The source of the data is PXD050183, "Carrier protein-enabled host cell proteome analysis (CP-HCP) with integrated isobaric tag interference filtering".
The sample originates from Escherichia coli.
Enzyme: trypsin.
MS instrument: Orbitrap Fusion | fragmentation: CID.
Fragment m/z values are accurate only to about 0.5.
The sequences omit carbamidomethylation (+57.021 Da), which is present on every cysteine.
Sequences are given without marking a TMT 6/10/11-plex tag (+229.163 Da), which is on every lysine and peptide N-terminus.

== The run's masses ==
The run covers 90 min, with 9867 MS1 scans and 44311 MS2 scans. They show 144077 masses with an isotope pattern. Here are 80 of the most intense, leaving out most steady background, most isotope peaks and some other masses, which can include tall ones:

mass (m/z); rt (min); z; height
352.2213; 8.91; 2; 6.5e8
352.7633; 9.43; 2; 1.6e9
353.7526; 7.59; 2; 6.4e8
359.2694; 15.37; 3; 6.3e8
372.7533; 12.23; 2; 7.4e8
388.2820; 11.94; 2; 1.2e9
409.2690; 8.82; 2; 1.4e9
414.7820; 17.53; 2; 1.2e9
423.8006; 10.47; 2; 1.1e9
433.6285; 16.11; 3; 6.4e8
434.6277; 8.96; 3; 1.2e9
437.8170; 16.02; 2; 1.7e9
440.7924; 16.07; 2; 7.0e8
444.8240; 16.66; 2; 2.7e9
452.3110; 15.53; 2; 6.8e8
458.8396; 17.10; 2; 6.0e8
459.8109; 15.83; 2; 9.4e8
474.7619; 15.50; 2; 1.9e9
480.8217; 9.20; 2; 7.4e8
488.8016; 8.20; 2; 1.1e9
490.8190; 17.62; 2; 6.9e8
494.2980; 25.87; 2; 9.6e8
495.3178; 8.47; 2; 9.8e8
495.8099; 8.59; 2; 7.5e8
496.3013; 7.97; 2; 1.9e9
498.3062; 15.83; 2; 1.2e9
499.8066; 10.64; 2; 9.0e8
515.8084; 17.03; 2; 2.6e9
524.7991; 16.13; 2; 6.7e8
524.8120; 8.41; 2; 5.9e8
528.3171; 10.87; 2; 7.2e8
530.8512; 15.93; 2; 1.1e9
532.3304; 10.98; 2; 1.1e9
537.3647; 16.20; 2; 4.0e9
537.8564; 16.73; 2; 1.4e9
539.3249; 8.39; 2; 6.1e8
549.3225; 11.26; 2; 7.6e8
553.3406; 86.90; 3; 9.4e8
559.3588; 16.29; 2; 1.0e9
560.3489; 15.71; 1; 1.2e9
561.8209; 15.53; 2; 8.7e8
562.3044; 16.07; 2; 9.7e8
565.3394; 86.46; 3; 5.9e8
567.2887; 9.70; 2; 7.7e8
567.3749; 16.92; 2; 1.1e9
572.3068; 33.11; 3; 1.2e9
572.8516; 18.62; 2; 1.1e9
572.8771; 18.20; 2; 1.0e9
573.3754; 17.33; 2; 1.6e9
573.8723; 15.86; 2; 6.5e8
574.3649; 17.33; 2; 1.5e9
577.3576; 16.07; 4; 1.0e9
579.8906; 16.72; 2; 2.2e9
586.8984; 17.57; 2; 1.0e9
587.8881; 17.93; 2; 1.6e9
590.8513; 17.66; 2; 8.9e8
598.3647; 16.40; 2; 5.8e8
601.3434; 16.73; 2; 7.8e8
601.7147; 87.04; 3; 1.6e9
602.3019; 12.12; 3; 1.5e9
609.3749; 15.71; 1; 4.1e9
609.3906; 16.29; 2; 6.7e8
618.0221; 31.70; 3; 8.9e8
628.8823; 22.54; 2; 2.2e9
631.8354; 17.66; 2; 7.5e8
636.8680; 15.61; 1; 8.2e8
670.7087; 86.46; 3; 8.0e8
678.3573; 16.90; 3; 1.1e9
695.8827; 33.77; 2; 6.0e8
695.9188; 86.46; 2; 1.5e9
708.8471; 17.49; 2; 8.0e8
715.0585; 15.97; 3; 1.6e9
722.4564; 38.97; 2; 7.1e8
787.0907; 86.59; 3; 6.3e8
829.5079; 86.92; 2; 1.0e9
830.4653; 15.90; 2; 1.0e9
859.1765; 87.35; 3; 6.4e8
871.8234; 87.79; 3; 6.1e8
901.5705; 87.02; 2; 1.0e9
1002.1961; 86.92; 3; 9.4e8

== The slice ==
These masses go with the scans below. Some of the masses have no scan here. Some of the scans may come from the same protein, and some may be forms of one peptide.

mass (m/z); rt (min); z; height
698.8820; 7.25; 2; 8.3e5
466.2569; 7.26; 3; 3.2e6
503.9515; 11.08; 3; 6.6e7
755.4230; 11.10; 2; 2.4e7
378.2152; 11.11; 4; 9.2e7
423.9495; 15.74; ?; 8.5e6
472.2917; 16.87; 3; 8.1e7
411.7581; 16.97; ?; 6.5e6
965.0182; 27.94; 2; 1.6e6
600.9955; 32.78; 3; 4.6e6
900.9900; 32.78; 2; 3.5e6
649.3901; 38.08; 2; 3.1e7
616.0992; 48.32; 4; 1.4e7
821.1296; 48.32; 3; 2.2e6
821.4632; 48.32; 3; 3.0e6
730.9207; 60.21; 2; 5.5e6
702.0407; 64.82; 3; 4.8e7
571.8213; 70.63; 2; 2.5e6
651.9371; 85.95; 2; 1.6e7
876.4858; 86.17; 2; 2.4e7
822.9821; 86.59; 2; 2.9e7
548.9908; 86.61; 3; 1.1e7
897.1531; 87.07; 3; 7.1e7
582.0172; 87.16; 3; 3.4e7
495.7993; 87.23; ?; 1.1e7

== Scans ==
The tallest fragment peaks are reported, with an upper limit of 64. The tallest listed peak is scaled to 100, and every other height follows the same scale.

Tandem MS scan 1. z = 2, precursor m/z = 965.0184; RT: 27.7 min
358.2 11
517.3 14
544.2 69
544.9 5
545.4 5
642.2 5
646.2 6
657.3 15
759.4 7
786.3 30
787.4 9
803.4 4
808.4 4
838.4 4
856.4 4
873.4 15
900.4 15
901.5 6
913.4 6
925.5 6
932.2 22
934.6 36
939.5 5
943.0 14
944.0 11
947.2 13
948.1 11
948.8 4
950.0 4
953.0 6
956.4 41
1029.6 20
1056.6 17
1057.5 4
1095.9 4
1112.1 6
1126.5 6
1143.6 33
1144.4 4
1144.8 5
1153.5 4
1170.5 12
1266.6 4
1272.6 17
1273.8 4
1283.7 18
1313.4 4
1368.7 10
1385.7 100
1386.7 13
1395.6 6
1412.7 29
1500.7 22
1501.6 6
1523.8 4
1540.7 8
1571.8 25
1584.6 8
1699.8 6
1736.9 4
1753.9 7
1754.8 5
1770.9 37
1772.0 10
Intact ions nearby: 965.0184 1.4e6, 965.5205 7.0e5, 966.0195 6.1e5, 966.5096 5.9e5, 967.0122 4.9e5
Ions assigned: 517.3 y4, 646.2 y5, 759.4 y6, 873.4 y7, 1029.6 y9, 1143.6 y10, 1272.6 y11, 1385.7 y12, 1500.7 y13, 1571.8 y14, 358.2 b1, 544.2 b3, 657.3 b4, 786.3 b5, 900.4 b6, 1056.6 b8, 1170.5 b9, 1283.7 b10, 1412.7 b11, 1540.7 b12, 856.4 y7-17, 1126.5 y10-17, 1368.7 y12-17, 939.5 b7-18, 1153.5 b9-17, 1266.6 b10-17, 1395.6 b11-17, 1523.8 b12-17, 1736.9 b14-18, 956.4 p-18^2, 787.4 b5 isotope, 901.5 b6 isotope, 1057.5 b8 isotope, 1386.7 y12 isotope, 1501.6 y13 isotope
Peptide candidates:
- QADLENGVNLEQTIR, secure, 99%
Source protein: Formate acetyltransferase 1 (pflB, P09373)

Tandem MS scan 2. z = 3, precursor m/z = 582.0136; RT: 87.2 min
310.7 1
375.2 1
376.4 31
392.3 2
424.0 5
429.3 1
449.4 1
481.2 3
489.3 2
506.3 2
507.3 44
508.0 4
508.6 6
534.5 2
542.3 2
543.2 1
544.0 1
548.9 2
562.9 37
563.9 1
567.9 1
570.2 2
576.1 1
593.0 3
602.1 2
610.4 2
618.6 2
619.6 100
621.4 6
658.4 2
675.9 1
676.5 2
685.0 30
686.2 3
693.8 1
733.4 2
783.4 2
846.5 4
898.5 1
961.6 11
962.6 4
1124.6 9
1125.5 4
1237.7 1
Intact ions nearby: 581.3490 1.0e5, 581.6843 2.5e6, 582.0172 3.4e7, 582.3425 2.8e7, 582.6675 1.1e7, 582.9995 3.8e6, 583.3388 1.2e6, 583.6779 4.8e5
Ions assigned: 376.4 y1, 507.3 y2, 392.3 y4^2, 898.5 y5, 733.4 b5, 846.5 b6, 424.0 b6^2, 961.6 b7, 481.2 b7^2, 1124.6 b8, 562.9 b8^2, 1237.7 b9, 619.6 b9^2, 685.0 b10^2, 658.4 b4-18, 962.6 b7 isotope, 1125.5 b8 isotope
Peptide candidates:
- VALYGIDYLMK, secure, 99%
Source protein: Formate acetyltransferase 1 (pflB, P09373)

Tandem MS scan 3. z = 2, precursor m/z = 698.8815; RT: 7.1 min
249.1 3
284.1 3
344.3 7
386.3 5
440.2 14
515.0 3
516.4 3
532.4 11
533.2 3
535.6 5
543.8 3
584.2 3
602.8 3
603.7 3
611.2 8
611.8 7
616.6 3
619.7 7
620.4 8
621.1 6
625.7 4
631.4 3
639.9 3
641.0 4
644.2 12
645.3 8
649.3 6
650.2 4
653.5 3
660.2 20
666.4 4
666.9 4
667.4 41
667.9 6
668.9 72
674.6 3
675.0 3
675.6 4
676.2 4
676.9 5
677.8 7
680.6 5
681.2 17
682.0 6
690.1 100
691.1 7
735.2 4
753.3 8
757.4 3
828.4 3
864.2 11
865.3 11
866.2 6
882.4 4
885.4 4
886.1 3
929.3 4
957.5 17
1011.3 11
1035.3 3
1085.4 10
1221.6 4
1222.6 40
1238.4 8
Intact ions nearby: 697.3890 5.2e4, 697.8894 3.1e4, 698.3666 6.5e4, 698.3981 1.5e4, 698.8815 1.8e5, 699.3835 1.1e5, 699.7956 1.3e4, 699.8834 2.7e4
Ions assigned: 440.2 y3, 753.3 y6, 882.4 y7, 1011.3 y8, 386.3 b1, 644.2 b3, 757.4 b4, 828.4 b5, 957.5 b6, 1085.4 b7, 1222.6 b8, 735.2 y6-18, 690.1 p-18^2
Peptide candidates:
- REEIAEQHR, secure, 99%
Source protein: Formate acetyltransferase 1 (pflB, P09373)

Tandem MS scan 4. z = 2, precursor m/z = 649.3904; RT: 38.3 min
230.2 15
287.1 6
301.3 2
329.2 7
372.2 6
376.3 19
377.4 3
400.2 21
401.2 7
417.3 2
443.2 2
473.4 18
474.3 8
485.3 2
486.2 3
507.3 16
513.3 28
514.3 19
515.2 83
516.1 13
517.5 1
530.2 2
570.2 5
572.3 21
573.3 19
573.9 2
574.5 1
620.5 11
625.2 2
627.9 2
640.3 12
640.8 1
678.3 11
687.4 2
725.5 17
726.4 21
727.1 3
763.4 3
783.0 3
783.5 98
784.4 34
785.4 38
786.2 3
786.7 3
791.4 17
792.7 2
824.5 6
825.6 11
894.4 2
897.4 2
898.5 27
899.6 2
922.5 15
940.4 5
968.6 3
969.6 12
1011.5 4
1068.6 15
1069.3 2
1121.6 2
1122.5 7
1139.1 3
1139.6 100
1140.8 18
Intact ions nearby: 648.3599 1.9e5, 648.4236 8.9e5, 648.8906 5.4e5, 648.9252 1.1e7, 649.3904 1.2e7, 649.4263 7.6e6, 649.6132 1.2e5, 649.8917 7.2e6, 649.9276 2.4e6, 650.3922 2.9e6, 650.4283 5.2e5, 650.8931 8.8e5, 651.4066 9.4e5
Relative to scan 2, this peptide measures about 446.25 Da lighter. Shared peaks include that scan's y1, y2 and y5. Moved by the same mass: that scan's b5 to 287.1 (b1 here), b6 to 400.2 (b2 here), b7 to 515.2 (b3 here), b8 to 678.3 (b4 here), b9 to 791.4 (b5 here).
Ions assigned: 376.3 y1, 507.3 y2, 620.5 y3, 783.5 y4, 898.5 y5, 1011.5 y6, 287.1 b1, 400.2 b2, 515.2 b3, 678.3 b4, 791.4 b5, 922.5 b6, 372.2 a2, 763.4 a5, 894.4 a6, 640.3 p-18^2, 377.4 y1 isotope, 401.2 b2 isotope, 516.1 b3 isotope, 784.4 y4 isotope, 899.6 y5 isotope
Peptide candidates:
- GIDYLMK, secure, 99%
Source protein: Formate acetyltransferase 1 (pflB, P09373)

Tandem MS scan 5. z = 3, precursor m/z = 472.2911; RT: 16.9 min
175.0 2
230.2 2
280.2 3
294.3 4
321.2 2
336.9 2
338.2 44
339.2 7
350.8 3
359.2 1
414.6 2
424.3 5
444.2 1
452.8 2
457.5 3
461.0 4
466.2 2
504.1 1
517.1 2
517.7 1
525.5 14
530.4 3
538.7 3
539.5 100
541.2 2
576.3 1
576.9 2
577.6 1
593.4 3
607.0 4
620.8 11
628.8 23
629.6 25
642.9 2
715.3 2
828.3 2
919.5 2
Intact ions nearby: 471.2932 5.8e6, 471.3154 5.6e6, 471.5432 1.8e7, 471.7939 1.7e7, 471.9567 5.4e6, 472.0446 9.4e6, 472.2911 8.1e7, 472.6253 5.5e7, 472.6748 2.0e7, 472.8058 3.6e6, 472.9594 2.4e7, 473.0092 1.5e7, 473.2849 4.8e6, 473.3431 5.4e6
Ions assigned: 338.2 y2, 715.3 y5, 294.3 b1^2, 350.8 b2^2, 424.3 b3^2, 539.5 b5^2, 620.8 b6^2, 530.4 b5-18^2
Peptide candidates:
- KIFTEYR, secure, 98%
Source protein: Formate acetyltransferase 1 (pflB, P09373)

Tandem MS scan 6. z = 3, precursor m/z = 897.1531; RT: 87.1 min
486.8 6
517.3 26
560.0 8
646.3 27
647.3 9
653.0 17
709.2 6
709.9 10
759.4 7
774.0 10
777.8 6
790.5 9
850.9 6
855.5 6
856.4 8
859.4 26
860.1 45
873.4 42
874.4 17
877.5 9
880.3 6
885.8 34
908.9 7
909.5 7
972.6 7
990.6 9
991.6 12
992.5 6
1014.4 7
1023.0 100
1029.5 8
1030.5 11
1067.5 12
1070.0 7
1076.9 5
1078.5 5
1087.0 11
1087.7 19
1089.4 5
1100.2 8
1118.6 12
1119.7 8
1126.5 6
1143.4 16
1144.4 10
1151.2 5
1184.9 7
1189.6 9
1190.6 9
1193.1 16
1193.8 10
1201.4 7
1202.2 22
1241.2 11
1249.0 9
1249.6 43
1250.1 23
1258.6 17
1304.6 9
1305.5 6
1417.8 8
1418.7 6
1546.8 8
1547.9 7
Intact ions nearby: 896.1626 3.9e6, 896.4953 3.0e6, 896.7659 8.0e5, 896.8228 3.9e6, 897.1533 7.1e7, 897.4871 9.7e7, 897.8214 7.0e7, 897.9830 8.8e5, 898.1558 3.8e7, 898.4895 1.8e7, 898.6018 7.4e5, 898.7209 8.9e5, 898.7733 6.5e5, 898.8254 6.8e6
Compared with scan 1, the neutral mass is about 760.42 Da heavier. The peaks in common include scan 1's y4, y5, y6, y7 and y9. Shifted by that mass: that scan's b1 to 1118.6 (b8 here), b3 to 1304.6 (b10 here), b4 to 1417.8 (b11 here), b5 to 1546.8 (b12 here).
Ions assigned: 517.3 y4, 646.3 y5, 759.4 y6, 873.4 y7, 486.8 y8^2, 1029.5 y9, 790.5 b5, 877.5 b6, 990.6 b7, 1118.6 b8, 1189.6 b9, 1304.6 b10, 653.0 b10^2, 1417.8 b11, 709.9 b11^2, 1546.8 b12, 774.0 b12^2, 908.9 b15^2, 1023.0 b17^2, 1087.0 b18^2, 1151.2 b19^2, 1258.6 b21^2, 855.5 y7-18, 856.4 y7-17, 1126.5 y10-17, 859.4 b14^2 or b6-18, 1193.1 b20-18^2 or b20-17^2, 1249.6 b21-18^2 or b21-17^2, 647.3 y5 isotope, 874.4 y7 isotope, 1119.7 b8 isotope, 1190.6 b9 isotope, 1305.5 b10 isotope, 1418.7 b11 isotope, 1547.9 b12 isotope
Peptide candidates:
- LAQFTSLQADLENGVNLEQTIR, secure, 99%
Source protein: Formate acetyltransferase 1 (pflB, P09373)

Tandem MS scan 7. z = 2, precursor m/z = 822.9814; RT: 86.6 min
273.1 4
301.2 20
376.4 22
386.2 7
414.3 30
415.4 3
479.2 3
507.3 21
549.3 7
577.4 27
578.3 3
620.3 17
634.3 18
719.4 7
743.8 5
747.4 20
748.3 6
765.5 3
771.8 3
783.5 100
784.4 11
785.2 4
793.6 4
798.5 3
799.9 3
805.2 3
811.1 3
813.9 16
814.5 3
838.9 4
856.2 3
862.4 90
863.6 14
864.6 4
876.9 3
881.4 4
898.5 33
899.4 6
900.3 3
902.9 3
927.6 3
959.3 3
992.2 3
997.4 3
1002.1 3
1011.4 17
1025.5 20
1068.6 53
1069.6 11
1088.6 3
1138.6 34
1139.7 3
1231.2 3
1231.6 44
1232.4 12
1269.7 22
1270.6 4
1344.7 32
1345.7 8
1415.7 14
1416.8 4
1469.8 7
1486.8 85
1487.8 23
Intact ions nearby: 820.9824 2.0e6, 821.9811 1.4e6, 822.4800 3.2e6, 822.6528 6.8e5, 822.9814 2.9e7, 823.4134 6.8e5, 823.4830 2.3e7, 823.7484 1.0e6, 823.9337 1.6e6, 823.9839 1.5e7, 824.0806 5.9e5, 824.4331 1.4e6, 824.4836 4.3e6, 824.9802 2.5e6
Compared with scan 2, the neutral mass is about 99.07 Da lighter. Shared peaks include that scan's y1, y2 and y5. Moved by the same mass: scan 2's b5 to 634.3 (b4 here), b6 to 747.4 (b5 here), b7 to 862.4 (b6 here), b8 to 1025.5 (b7 here), b9 to 1138.6 (b8 here).
Ions assigned: 376.4 y1, 507.3 y2, 620.3 y3, 783.5 y4, 898.5 y5, 1011.4 y6, 1068.6 y7, 1231.6 y8, 1344.7 y9, 301.2 b1, 414.3 b2, 577.4 b3, 634.3 b4, 747.4 b5, 862.4 b6, 1025.5 b7, 1138.6 b8, 1269.7 b9, 881.4 y5-17, 273.1 a1, 386.2 a2, 549.3 a3, 719.4 a5, 997.4 a7, 813.9 p-18^2, 415.4 b2 isotope, 578.3 b3 isotope, 748.3 b5 isotope, 784.4 y4 isotope, 863.6 b6 isotope, 899.4 y5 isotope, 1069.6 y7 isotope, 1139.7 b8 isotope, 1270.6 b9 isotope, 1345.7 y9 isotope
Peptide candidates:
- ALYGIDYLMK, secure, 99%
Source protein: Formate acetyltransferase 1 (pflB, P09373)

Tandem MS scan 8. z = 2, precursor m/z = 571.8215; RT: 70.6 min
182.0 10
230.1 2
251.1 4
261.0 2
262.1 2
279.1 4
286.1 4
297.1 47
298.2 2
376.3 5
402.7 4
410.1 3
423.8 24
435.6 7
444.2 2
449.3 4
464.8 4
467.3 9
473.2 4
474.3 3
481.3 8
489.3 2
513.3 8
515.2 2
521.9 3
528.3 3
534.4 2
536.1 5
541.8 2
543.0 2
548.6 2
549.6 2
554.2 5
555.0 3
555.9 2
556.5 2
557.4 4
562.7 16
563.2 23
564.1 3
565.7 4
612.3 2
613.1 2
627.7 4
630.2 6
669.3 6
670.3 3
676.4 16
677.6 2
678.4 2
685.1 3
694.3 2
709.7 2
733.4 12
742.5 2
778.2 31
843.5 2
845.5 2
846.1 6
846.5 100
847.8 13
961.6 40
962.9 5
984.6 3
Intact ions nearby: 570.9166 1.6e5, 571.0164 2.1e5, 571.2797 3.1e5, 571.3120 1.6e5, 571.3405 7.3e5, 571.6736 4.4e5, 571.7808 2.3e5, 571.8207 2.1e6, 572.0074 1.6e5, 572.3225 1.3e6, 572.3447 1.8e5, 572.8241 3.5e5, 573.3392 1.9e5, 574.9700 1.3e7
Relative to scan 2, the neutral mass is about 601.39 Da lighter. The peaks in common include scan 2's b5, b6 and b7. Shifted by that mass: that scan's y5 to 297.1 (y2 here).
Ions assigned: 182.0 y1, 297.1 y2, 410.1 y3, 467.3 y4, 630.2 y5, 513.3 b3, 676.4 b4, 733.4 b5, 846.5 b6, 961.6 b7, 279.1 y2-18, 562.7 p-18^2
Peptide candidates:
- VALYGIDY, secure, 99%
Source protein: Formate acetyltransferase 1 (pflB, P09373)

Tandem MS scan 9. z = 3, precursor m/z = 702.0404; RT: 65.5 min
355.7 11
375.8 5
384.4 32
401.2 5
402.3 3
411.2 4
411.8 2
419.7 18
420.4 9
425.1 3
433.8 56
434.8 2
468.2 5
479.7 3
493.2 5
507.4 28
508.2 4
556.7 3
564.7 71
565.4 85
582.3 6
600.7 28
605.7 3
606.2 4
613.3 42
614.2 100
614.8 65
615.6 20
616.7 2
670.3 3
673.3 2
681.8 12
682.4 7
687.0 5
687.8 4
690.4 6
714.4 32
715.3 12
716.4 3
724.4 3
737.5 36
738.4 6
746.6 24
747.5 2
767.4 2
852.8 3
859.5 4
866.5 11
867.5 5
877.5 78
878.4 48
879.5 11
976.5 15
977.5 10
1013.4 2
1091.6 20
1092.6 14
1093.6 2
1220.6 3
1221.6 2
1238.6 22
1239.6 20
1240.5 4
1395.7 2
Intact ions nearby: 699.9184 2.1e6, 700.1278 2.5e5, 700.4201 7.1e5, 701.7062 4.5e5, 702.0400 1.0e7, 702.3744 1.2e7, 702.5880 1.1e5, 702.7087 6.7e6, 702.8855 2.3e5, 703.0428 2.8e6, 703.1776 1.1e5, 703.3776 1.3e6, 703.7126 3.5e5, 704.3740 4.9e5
Ions assigned: 401.2 y3, 613.3 y5, 714.4 y6, 877.5 y7, 976.5 y8, 1091.6 y9, 1238.6 y10, 468.2 b2, 582.3 b3, 355.7 b4^2, 767.4 b5, 384.4 b5^2, 866.5 b6, 433.8 b6^2, 1013.4 b7, 507.4 b7^2, 564.7 b8^2, 614.2 b9^2, 746.6 b11^2, 859.5 y7-18, 479.7 y8-18^2, 1220.6 y10-18, 737.5 b11-18^2, 715.3 y6 isotope, 867.5 b6 isotope, 878.4 y7 isotope, 977.5 y8 isotope, 1092.6 y9 isotope, 1221.6 y10-18 isotope, 1239.6 y10 isotope
Peptide candidates:
- THNQGVFDVYTPDILR, secure, 99%
Source protein: Formate acetyltransferase 1 (pflB, P09373)

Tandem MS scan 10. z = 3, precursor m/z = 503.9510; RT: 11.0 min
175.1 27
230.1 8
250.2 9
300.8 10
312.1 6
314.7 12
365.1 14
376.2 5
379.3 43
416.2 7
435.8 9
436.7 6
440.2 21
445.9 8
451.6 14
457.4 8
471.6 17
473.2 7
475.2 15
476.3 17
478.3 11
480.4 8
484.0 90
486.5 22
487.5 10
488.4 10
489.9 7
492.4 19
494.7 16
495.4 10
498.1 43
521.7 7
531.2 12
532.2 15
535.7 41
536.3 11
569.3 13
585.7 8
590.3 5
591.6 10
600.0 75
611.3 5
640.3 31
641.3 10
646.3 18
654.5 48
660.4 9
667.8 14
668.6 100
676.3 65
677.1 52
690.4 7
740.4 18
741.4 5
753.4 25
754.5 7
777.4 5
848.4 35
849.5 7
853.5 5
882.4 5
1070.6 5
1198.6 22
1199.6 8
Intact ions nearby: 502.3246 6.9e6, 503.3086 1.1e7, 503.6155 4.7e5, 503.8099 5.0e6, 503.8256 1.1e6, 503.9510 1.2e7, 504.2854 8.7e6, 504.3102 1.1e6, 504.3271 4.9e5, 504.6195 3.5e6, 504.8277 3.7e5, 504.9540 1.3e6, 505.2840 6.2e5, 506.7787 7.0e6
Relative to scan 3, this peptide measures about 113.08 Da heavier. The peaks in common include that scan's y3, y6 and y7. Moved by the same mass: scan 3's b6 to 1070.6 (b7 here), b7 to 1198.6 (b8 here).
Ions assigned: 175.1 y1, 312.1 y2, 440.2 y3, 569.3 y4, 640.3 y5, 753.4 y6, 882.4 y7, 250.2 b2^2, 314.7 b3^2, 379.3 b4^2, 435.8 b5^2, 471.6 b6^2, 1070.6 b7, 535.7 b7^2, 1198.6 b8, 600.0 b8^2, 668.6 b9^2, 611.3 b3-17, 740.4 b4-17, 853.5 b5-17, 498.1 p-18^3, 641.3 y5 isotope, 741.4 b4-17 isotope, 754.5 y6 isotope, 1199.6 b8 isotope
Peptide candidates:
- LREEIAEQHR, secure, 99%
Source protein: Formate acetyltransferase 1 (pflB, P09373)

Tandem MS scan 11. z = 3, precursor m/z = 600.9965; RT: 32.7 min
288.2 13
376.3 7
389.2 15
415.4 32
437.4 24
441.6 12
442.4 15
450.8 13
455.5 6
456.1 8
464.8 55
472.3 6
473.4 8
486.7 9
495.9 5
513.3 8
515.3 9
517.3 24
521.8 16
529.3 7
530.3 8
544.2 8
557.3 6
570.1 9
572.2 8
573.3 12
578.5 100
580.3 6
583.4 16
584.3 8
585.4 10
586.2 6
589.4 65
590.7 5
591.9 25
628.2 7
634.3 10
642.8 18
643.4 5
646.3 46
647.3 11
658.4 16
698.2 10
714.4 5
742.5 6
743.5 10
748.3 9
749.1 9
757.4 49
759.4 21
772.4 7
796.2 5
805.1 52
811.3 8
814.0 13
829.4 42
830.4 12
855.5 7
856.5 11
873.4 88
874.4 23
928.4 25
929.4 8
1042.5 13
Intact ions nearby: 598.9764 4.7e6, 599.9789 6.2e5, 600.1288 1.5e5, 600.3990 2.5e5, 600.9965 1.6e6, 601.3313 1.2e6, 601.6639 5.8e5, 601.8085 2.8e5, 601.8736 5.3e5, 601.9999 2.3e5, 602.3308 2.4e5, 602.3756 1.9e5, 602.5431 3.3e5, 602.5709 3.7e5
Compared with scan 1, the neutral mass is about 128.05 Da lighter. Recurring here: that scan's y4, y5, y6 and y7. Shifted by that mass: scan 1's b4 to 529.3 (b3 here), b5 to 658.4 (b4 here), b6 to 772.4 (b5 here), b8 to 928.4 (b7 here), b9 to 1042.5 (b8 here).
Ions assigned: 288.2 y2, 389.2 y3, 517.3 y4, 646.3 y5, 759.4 y6, 873.4 y7, 437.4 y7^2, 486.7 y8^2, 515.3 y9^2, 572.2 y10^2, 529.3 b3, 658.4 b4, 772.4 b5, 829.4 b6, 415.4 b6^2, 928.4 b7, 464.8 b7^2, 1042.5 b8, 521.8 b8^2, 578.5 b9^2, 642.8 b10^2, 757.4 b12^2, 814.0 b13^2, 855.5 y7-18, 856.5 y7-17, 811.3 b6-18, 748.3 b12-18^2, 805.1 b13-18^2, 647.3 y5 isotope, 830.4 b6 isotope, 874.4 y7 isotope, 929.4 b7 isotope
Peptide candidates:
- ADLENGVNLEQTIR, secure, 99%
Source protein: Formate acetyltransferase 1 (pflB, P09373)

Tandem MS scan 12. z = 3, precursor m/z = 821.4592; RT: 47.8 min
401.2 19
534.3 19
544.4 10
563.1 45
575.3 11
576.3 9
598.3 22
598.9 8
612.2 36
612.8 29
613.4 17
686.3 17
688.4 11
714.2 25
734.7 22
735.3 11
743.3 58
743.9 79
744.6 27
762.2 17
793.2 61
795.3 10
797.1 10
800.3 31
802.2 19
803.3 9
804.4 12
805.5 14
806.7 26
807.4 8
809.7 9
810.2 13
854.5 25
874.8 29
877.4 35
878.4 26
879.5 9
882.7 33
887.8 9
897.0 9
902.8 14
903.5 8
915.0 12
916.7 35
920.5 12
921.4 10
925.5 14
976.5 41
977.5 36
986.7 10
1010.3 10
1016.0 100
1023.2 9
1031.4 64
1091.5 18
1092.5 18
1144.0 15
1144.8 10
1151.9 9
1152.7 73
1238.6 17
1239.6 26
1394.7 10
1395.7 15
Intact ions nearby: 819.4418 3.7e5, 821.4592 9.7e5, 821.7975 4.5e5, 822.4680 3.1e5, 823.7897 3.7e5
Ions assigned: 401.2 y3, 714.2 y6, 877.4 y7, 976.5 y8, 1091.5 y9, 1238.6 y10, 1394.7 y12, 762.2 y13^2, 887.8 y15^2, 688.4 b2, 563.1 b6^2, 612.8 b7^2, 686.3 b8^2, 743.9 b9^2, 793.2 b10^2, 874.8 b11^2, 925.5 b12^2, 1031.4 b14^2, 807.4 b3-18, 916.7 b12-18^2
Peptide candidates:
- KTHN[Deamidated]QGVFDVYTPDILR, outside chance, 25%
- KTHNQ[Deamidated]GVFDVYTPDILR, outside chance, 10%
- KTHNQGVFDVYTPDILR via the M+1 peak, outside chance, 5%
Source protein: Formate acetyltransferase 1 (pflB, P09373), if the peptide is right

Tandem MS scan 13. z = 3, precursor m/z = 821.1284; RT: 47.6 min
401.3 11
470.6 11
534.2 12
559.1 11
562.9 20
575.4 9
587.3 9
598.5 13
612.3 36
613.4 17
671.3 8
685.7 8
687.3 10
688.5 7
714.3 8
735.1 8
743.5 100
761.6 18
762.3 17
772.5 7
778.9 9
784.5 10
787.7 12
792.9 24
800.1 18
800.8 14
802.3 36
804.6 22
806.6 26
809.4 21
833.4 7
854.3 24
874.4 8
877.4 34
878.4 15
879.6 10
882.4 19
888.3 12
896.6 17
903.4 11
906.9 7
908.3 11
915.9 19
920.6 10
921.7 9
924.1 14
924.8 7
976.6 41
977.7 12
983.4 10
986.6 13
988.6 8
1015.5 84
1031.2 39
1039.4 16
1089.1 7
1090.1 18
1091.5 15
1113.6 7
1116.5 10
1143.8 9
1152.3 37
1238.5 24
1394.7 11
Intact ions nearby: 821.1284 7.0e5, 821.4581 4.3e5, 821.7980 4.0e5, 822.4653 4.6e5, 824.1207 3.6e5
Relative to scan 9, this peptide measures about 357.26 Da heavier. The peaks in common include scan 9's y3, y6, y7, y8, y9 and y10. Moved by the same mass, divided by the ion's charge: scan 9's b4^2 to 534.2 (b5^2 here), b5^2 to 562.9 (b6^2 here), b6^2 to 612.3 (b7^2 here), b8^2 to 743.5 (b9^2 here), b9^2 to 792.9 (b10^2 here).
Ions assigned: 401.3 y3, 714.3 y6, 877.4 y7, 976.6 y8, 1091.5 y9, 1238.5 y10, 1394.7 y12, 762.3 y13^2, 587.3 b1, 534.2 b5^2, 562.9 b6^2, 612.3 b7^2, 743.5 b9^2, 792.9 b10^2, 874.4 b11^2, 1031.2 b14^2, 671.3 b2-17, 915.9 b12-18^2, 878.4 y7 isotope, 977.7 y8 isotope
Peptide candidates:
- KTHNQGVFDVYTPDILR, secure, 99%
Source protein: Formate acetyltransferase 1 (pflB, P09373)

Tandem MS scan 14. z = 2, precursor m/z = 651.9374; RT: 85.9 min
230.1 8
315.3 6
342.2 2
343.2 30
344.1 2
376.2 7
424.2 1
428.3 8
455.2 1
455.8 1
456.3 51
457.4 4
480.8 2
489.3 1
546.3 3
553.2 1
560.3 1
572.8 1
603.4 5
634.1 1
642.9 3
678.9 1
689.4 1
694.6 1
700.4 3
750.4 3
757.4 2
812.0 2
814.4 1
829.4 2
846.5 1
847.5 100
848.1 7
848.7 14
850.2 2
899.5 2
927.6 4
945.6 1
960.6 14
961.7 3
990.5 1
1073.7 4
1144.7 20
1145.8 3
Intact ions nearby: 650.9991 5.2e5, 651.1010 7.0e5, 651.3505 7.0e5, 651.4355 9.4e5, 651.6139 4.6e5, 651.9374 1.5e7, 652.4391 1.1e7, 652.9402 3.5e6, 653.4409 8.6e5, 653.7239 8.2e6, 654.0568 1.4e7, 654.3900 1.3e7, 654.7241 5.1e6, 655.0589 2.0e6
Ions assigned: 376.2 y1, 546.3 y3, 603.4 y4, 750.4 y5, 847.5 y6, 960.6 y7, 480.8 y7^2, 343.2 b1, 456.3 b2, 700.4 b4, 757.4 b5, 927.6 b7, 315.3 a1, 428.3 a2, 642.9 p-18^2, 457.4 b2 isotope, 961.7 y7 isotope
Peptide candidates:
- LIPFGGIK, secure, 99%
Source protein: Formate acetyltransferase 1 (pflB, P09373)

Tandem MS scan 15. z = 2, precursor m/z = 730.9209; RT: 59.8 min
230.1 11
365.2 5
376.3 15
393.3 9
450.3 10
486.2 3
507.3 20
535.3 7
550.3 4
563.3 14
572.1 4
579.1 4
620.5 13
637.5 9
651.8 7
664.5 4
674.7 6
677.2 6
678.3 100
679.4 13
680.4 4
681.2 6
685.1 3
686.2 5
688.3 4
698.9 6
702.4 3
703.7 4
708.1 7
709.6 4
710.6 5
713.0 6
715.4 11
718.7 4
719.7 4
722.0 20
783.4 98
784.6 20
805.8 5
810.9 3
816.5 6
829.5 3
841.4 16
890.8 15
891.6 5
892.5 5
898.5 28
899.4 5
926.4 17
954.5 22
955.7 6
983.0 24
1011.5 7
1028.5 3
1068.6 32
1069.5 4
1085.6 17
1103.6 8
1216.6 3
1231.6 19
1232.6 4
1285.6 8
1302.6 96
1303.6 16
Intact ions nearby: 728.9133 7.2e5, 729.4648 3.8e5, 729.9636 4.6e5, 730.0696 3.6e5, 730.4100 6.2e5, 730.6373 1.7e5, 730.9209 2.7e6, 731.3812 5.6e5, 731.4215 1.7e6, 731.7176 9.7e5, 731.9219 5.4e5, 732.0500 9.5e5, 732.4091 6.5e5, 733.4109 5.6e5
Compared with scan 4, this peptide measures about 163.06 Da heavier. Shared peaks include that scan's y1, y2, y3, y4, y5 and y6. Moved by the same mass: that scan's b1 to 450.3 (b2 here), b2 to 563.3 (b3 here), b3 to 678.3 (b4 here), b4 to 841.4 (b5 here), b5 to 954.5 (b6 here).
Ions assigned: 376.3 y1, 507.3 y2, 620.5 y3, 783.4 y4, 898.5 y5, 1011.5 y6, 1068.6 y7, 393.3 b1, 450.3 b2, 563.3 b3, 678.3 b4, 841.4 b5, 954.5 b6, 1085.6 b7, 365.2 a1, 535.3 a3, 722.0 p-18^2, 679.4 b4 isotope, 784.6 y4 isotope, 899.4 y5 isotope, 955.7 b6 isotope, 1069.5 y7 isotope
Peptide candidates:
- YGIDYLMK, secure, 99%
Source protein: Formate acetyltransferase 1 (pflB, P09373)

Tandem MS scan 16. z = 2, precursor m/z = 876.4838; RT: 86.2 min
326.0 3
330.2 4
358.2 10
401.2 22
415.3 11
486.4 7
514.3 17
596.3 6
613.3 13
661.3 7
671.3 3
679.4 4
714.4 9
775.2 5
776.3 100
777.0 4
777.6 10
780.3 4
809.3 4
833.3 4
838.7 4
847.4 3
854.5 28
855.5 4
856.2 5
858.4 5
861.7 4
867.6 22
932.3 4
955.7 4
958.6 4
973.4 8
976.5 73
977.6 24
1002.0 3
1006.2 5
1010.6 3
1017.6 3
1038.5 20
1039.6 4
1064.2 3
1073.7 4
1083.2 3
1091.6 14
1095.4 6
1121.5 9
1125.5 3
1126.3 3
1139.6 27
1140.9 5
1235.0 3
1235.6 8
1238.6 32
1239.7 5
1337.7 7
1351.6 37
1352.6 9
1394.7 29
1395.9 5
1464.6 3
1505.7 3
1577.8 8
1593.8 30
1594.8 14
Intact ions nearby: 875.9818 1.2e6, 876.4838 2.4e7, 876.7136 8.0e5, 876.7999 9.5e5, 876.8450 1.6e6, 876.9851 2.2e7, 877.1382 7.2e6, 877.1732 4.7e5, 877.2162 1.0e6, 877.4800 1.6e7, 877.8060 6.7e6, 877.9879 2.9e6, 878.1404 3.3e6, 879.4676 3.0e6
Against scan 9, the neutral mass is about 352.15 Da lighter. Shared peaks include scan 9's y3, y5, y6, y8, y9 and y10. Shifted by that mass: that scan's b5 to 415.3 (b2 here), b6 to 514.3 (b3 here), b7 to 661.3 (b4 here).
Ions assigned: 401.2 y3, 613.3 y5, 714.4 y6, 976.5 y8, 1091.6 y9, 1238.6 y10, 1337.7 y11, 1394.7 y12, 358.2 b1, 415.3 b2, 514.3 b3, 661.3 b4, 776.3 b5, 1038.5 b7, 1139.6 b8, 1351.6 b10, 1464.6 b11, 1577.8 b12, 596.3 y5-17, 958.6 y8-18, 858.4 b6-17, 1121.5 b8-18, 330.2 a1, 486.4 a3, 1010.6 a7, 867.6 p-18^2, 977.6 y8 isotope, 1039.6 b7 isotope, 1239.7 y10 isotope, 1352.6 b10 isotope, 1395.9 y12 isotope
Peptide candidates:
- QGVFDVYTPDILR, secure, 99%
Source protein: Formate acetyltransferase 1 (pflB, P09373)

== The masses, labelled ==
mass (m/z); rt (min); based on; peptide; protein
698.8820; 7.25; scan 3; REEIAEQHR; pflB
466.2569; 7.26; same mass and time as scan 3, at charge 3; REEIAEQHR; pflB
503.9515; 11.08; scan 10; LREEIAEQHR; pflB
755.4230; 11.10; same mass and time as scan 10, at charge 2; LREEIAEQHR; pflB
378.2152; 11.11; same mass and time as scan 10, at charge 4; LREEIAEQHR; pflB
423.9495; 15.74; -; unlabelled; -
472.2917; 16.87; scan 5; KIFTEYR; pflB
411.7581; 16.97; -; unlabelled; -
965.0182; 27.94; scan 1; QADLENGVNLEQTIR; pflB
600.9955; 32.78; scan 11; ADLENGVNLEQTIR; pflB
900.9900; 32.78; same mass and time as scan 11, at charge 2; ADLENGVNLEQTIR; pflB
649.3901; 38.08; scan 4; GIDYLMK; pflB
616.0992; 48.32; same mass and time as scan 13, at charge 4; KTHNQGVFDVYTPDILR; pflB
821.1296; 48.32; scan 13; KTHNQGVFDVYTPDILR; pflB
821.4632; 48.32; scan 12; KTHN[Deamidated]QGVFDVYTPDILR (only a guess); pflB, if the peptide is right
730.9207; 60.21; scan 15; YGIDYLMK; pflB
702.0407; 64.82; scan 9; THNQGVFDVYTPDILR; pflB
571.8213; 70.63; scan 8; VALYGIDY; pflB
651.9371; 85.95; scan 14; LIPFGGIK; pflB
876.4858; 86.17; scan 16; QGVFDVYTPDILR; pflB
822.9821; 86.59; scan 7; ALYGIDYLMK; pflB
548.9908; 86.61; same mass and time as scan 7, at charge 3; ALYGIDYLMK; pflB
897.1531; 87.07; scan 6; LAQFTSLQADLENGVNLEQTIR; pflB
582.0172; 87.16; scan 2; VALYGIDYLMK; pflB
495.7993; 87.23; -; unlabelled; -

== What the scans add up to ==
- Scans 1, 2, 3, 4, 5, 6, 7, 8, 9, 10, 11, 13, 14, 15 and 16: 15 peptides of Formate acetyltransferase 1 (pflB, P09373). These scans cover residues 110-117, 136-159, 185-195 and 198-229 of its 760 residues. Scan 12 may belong here too.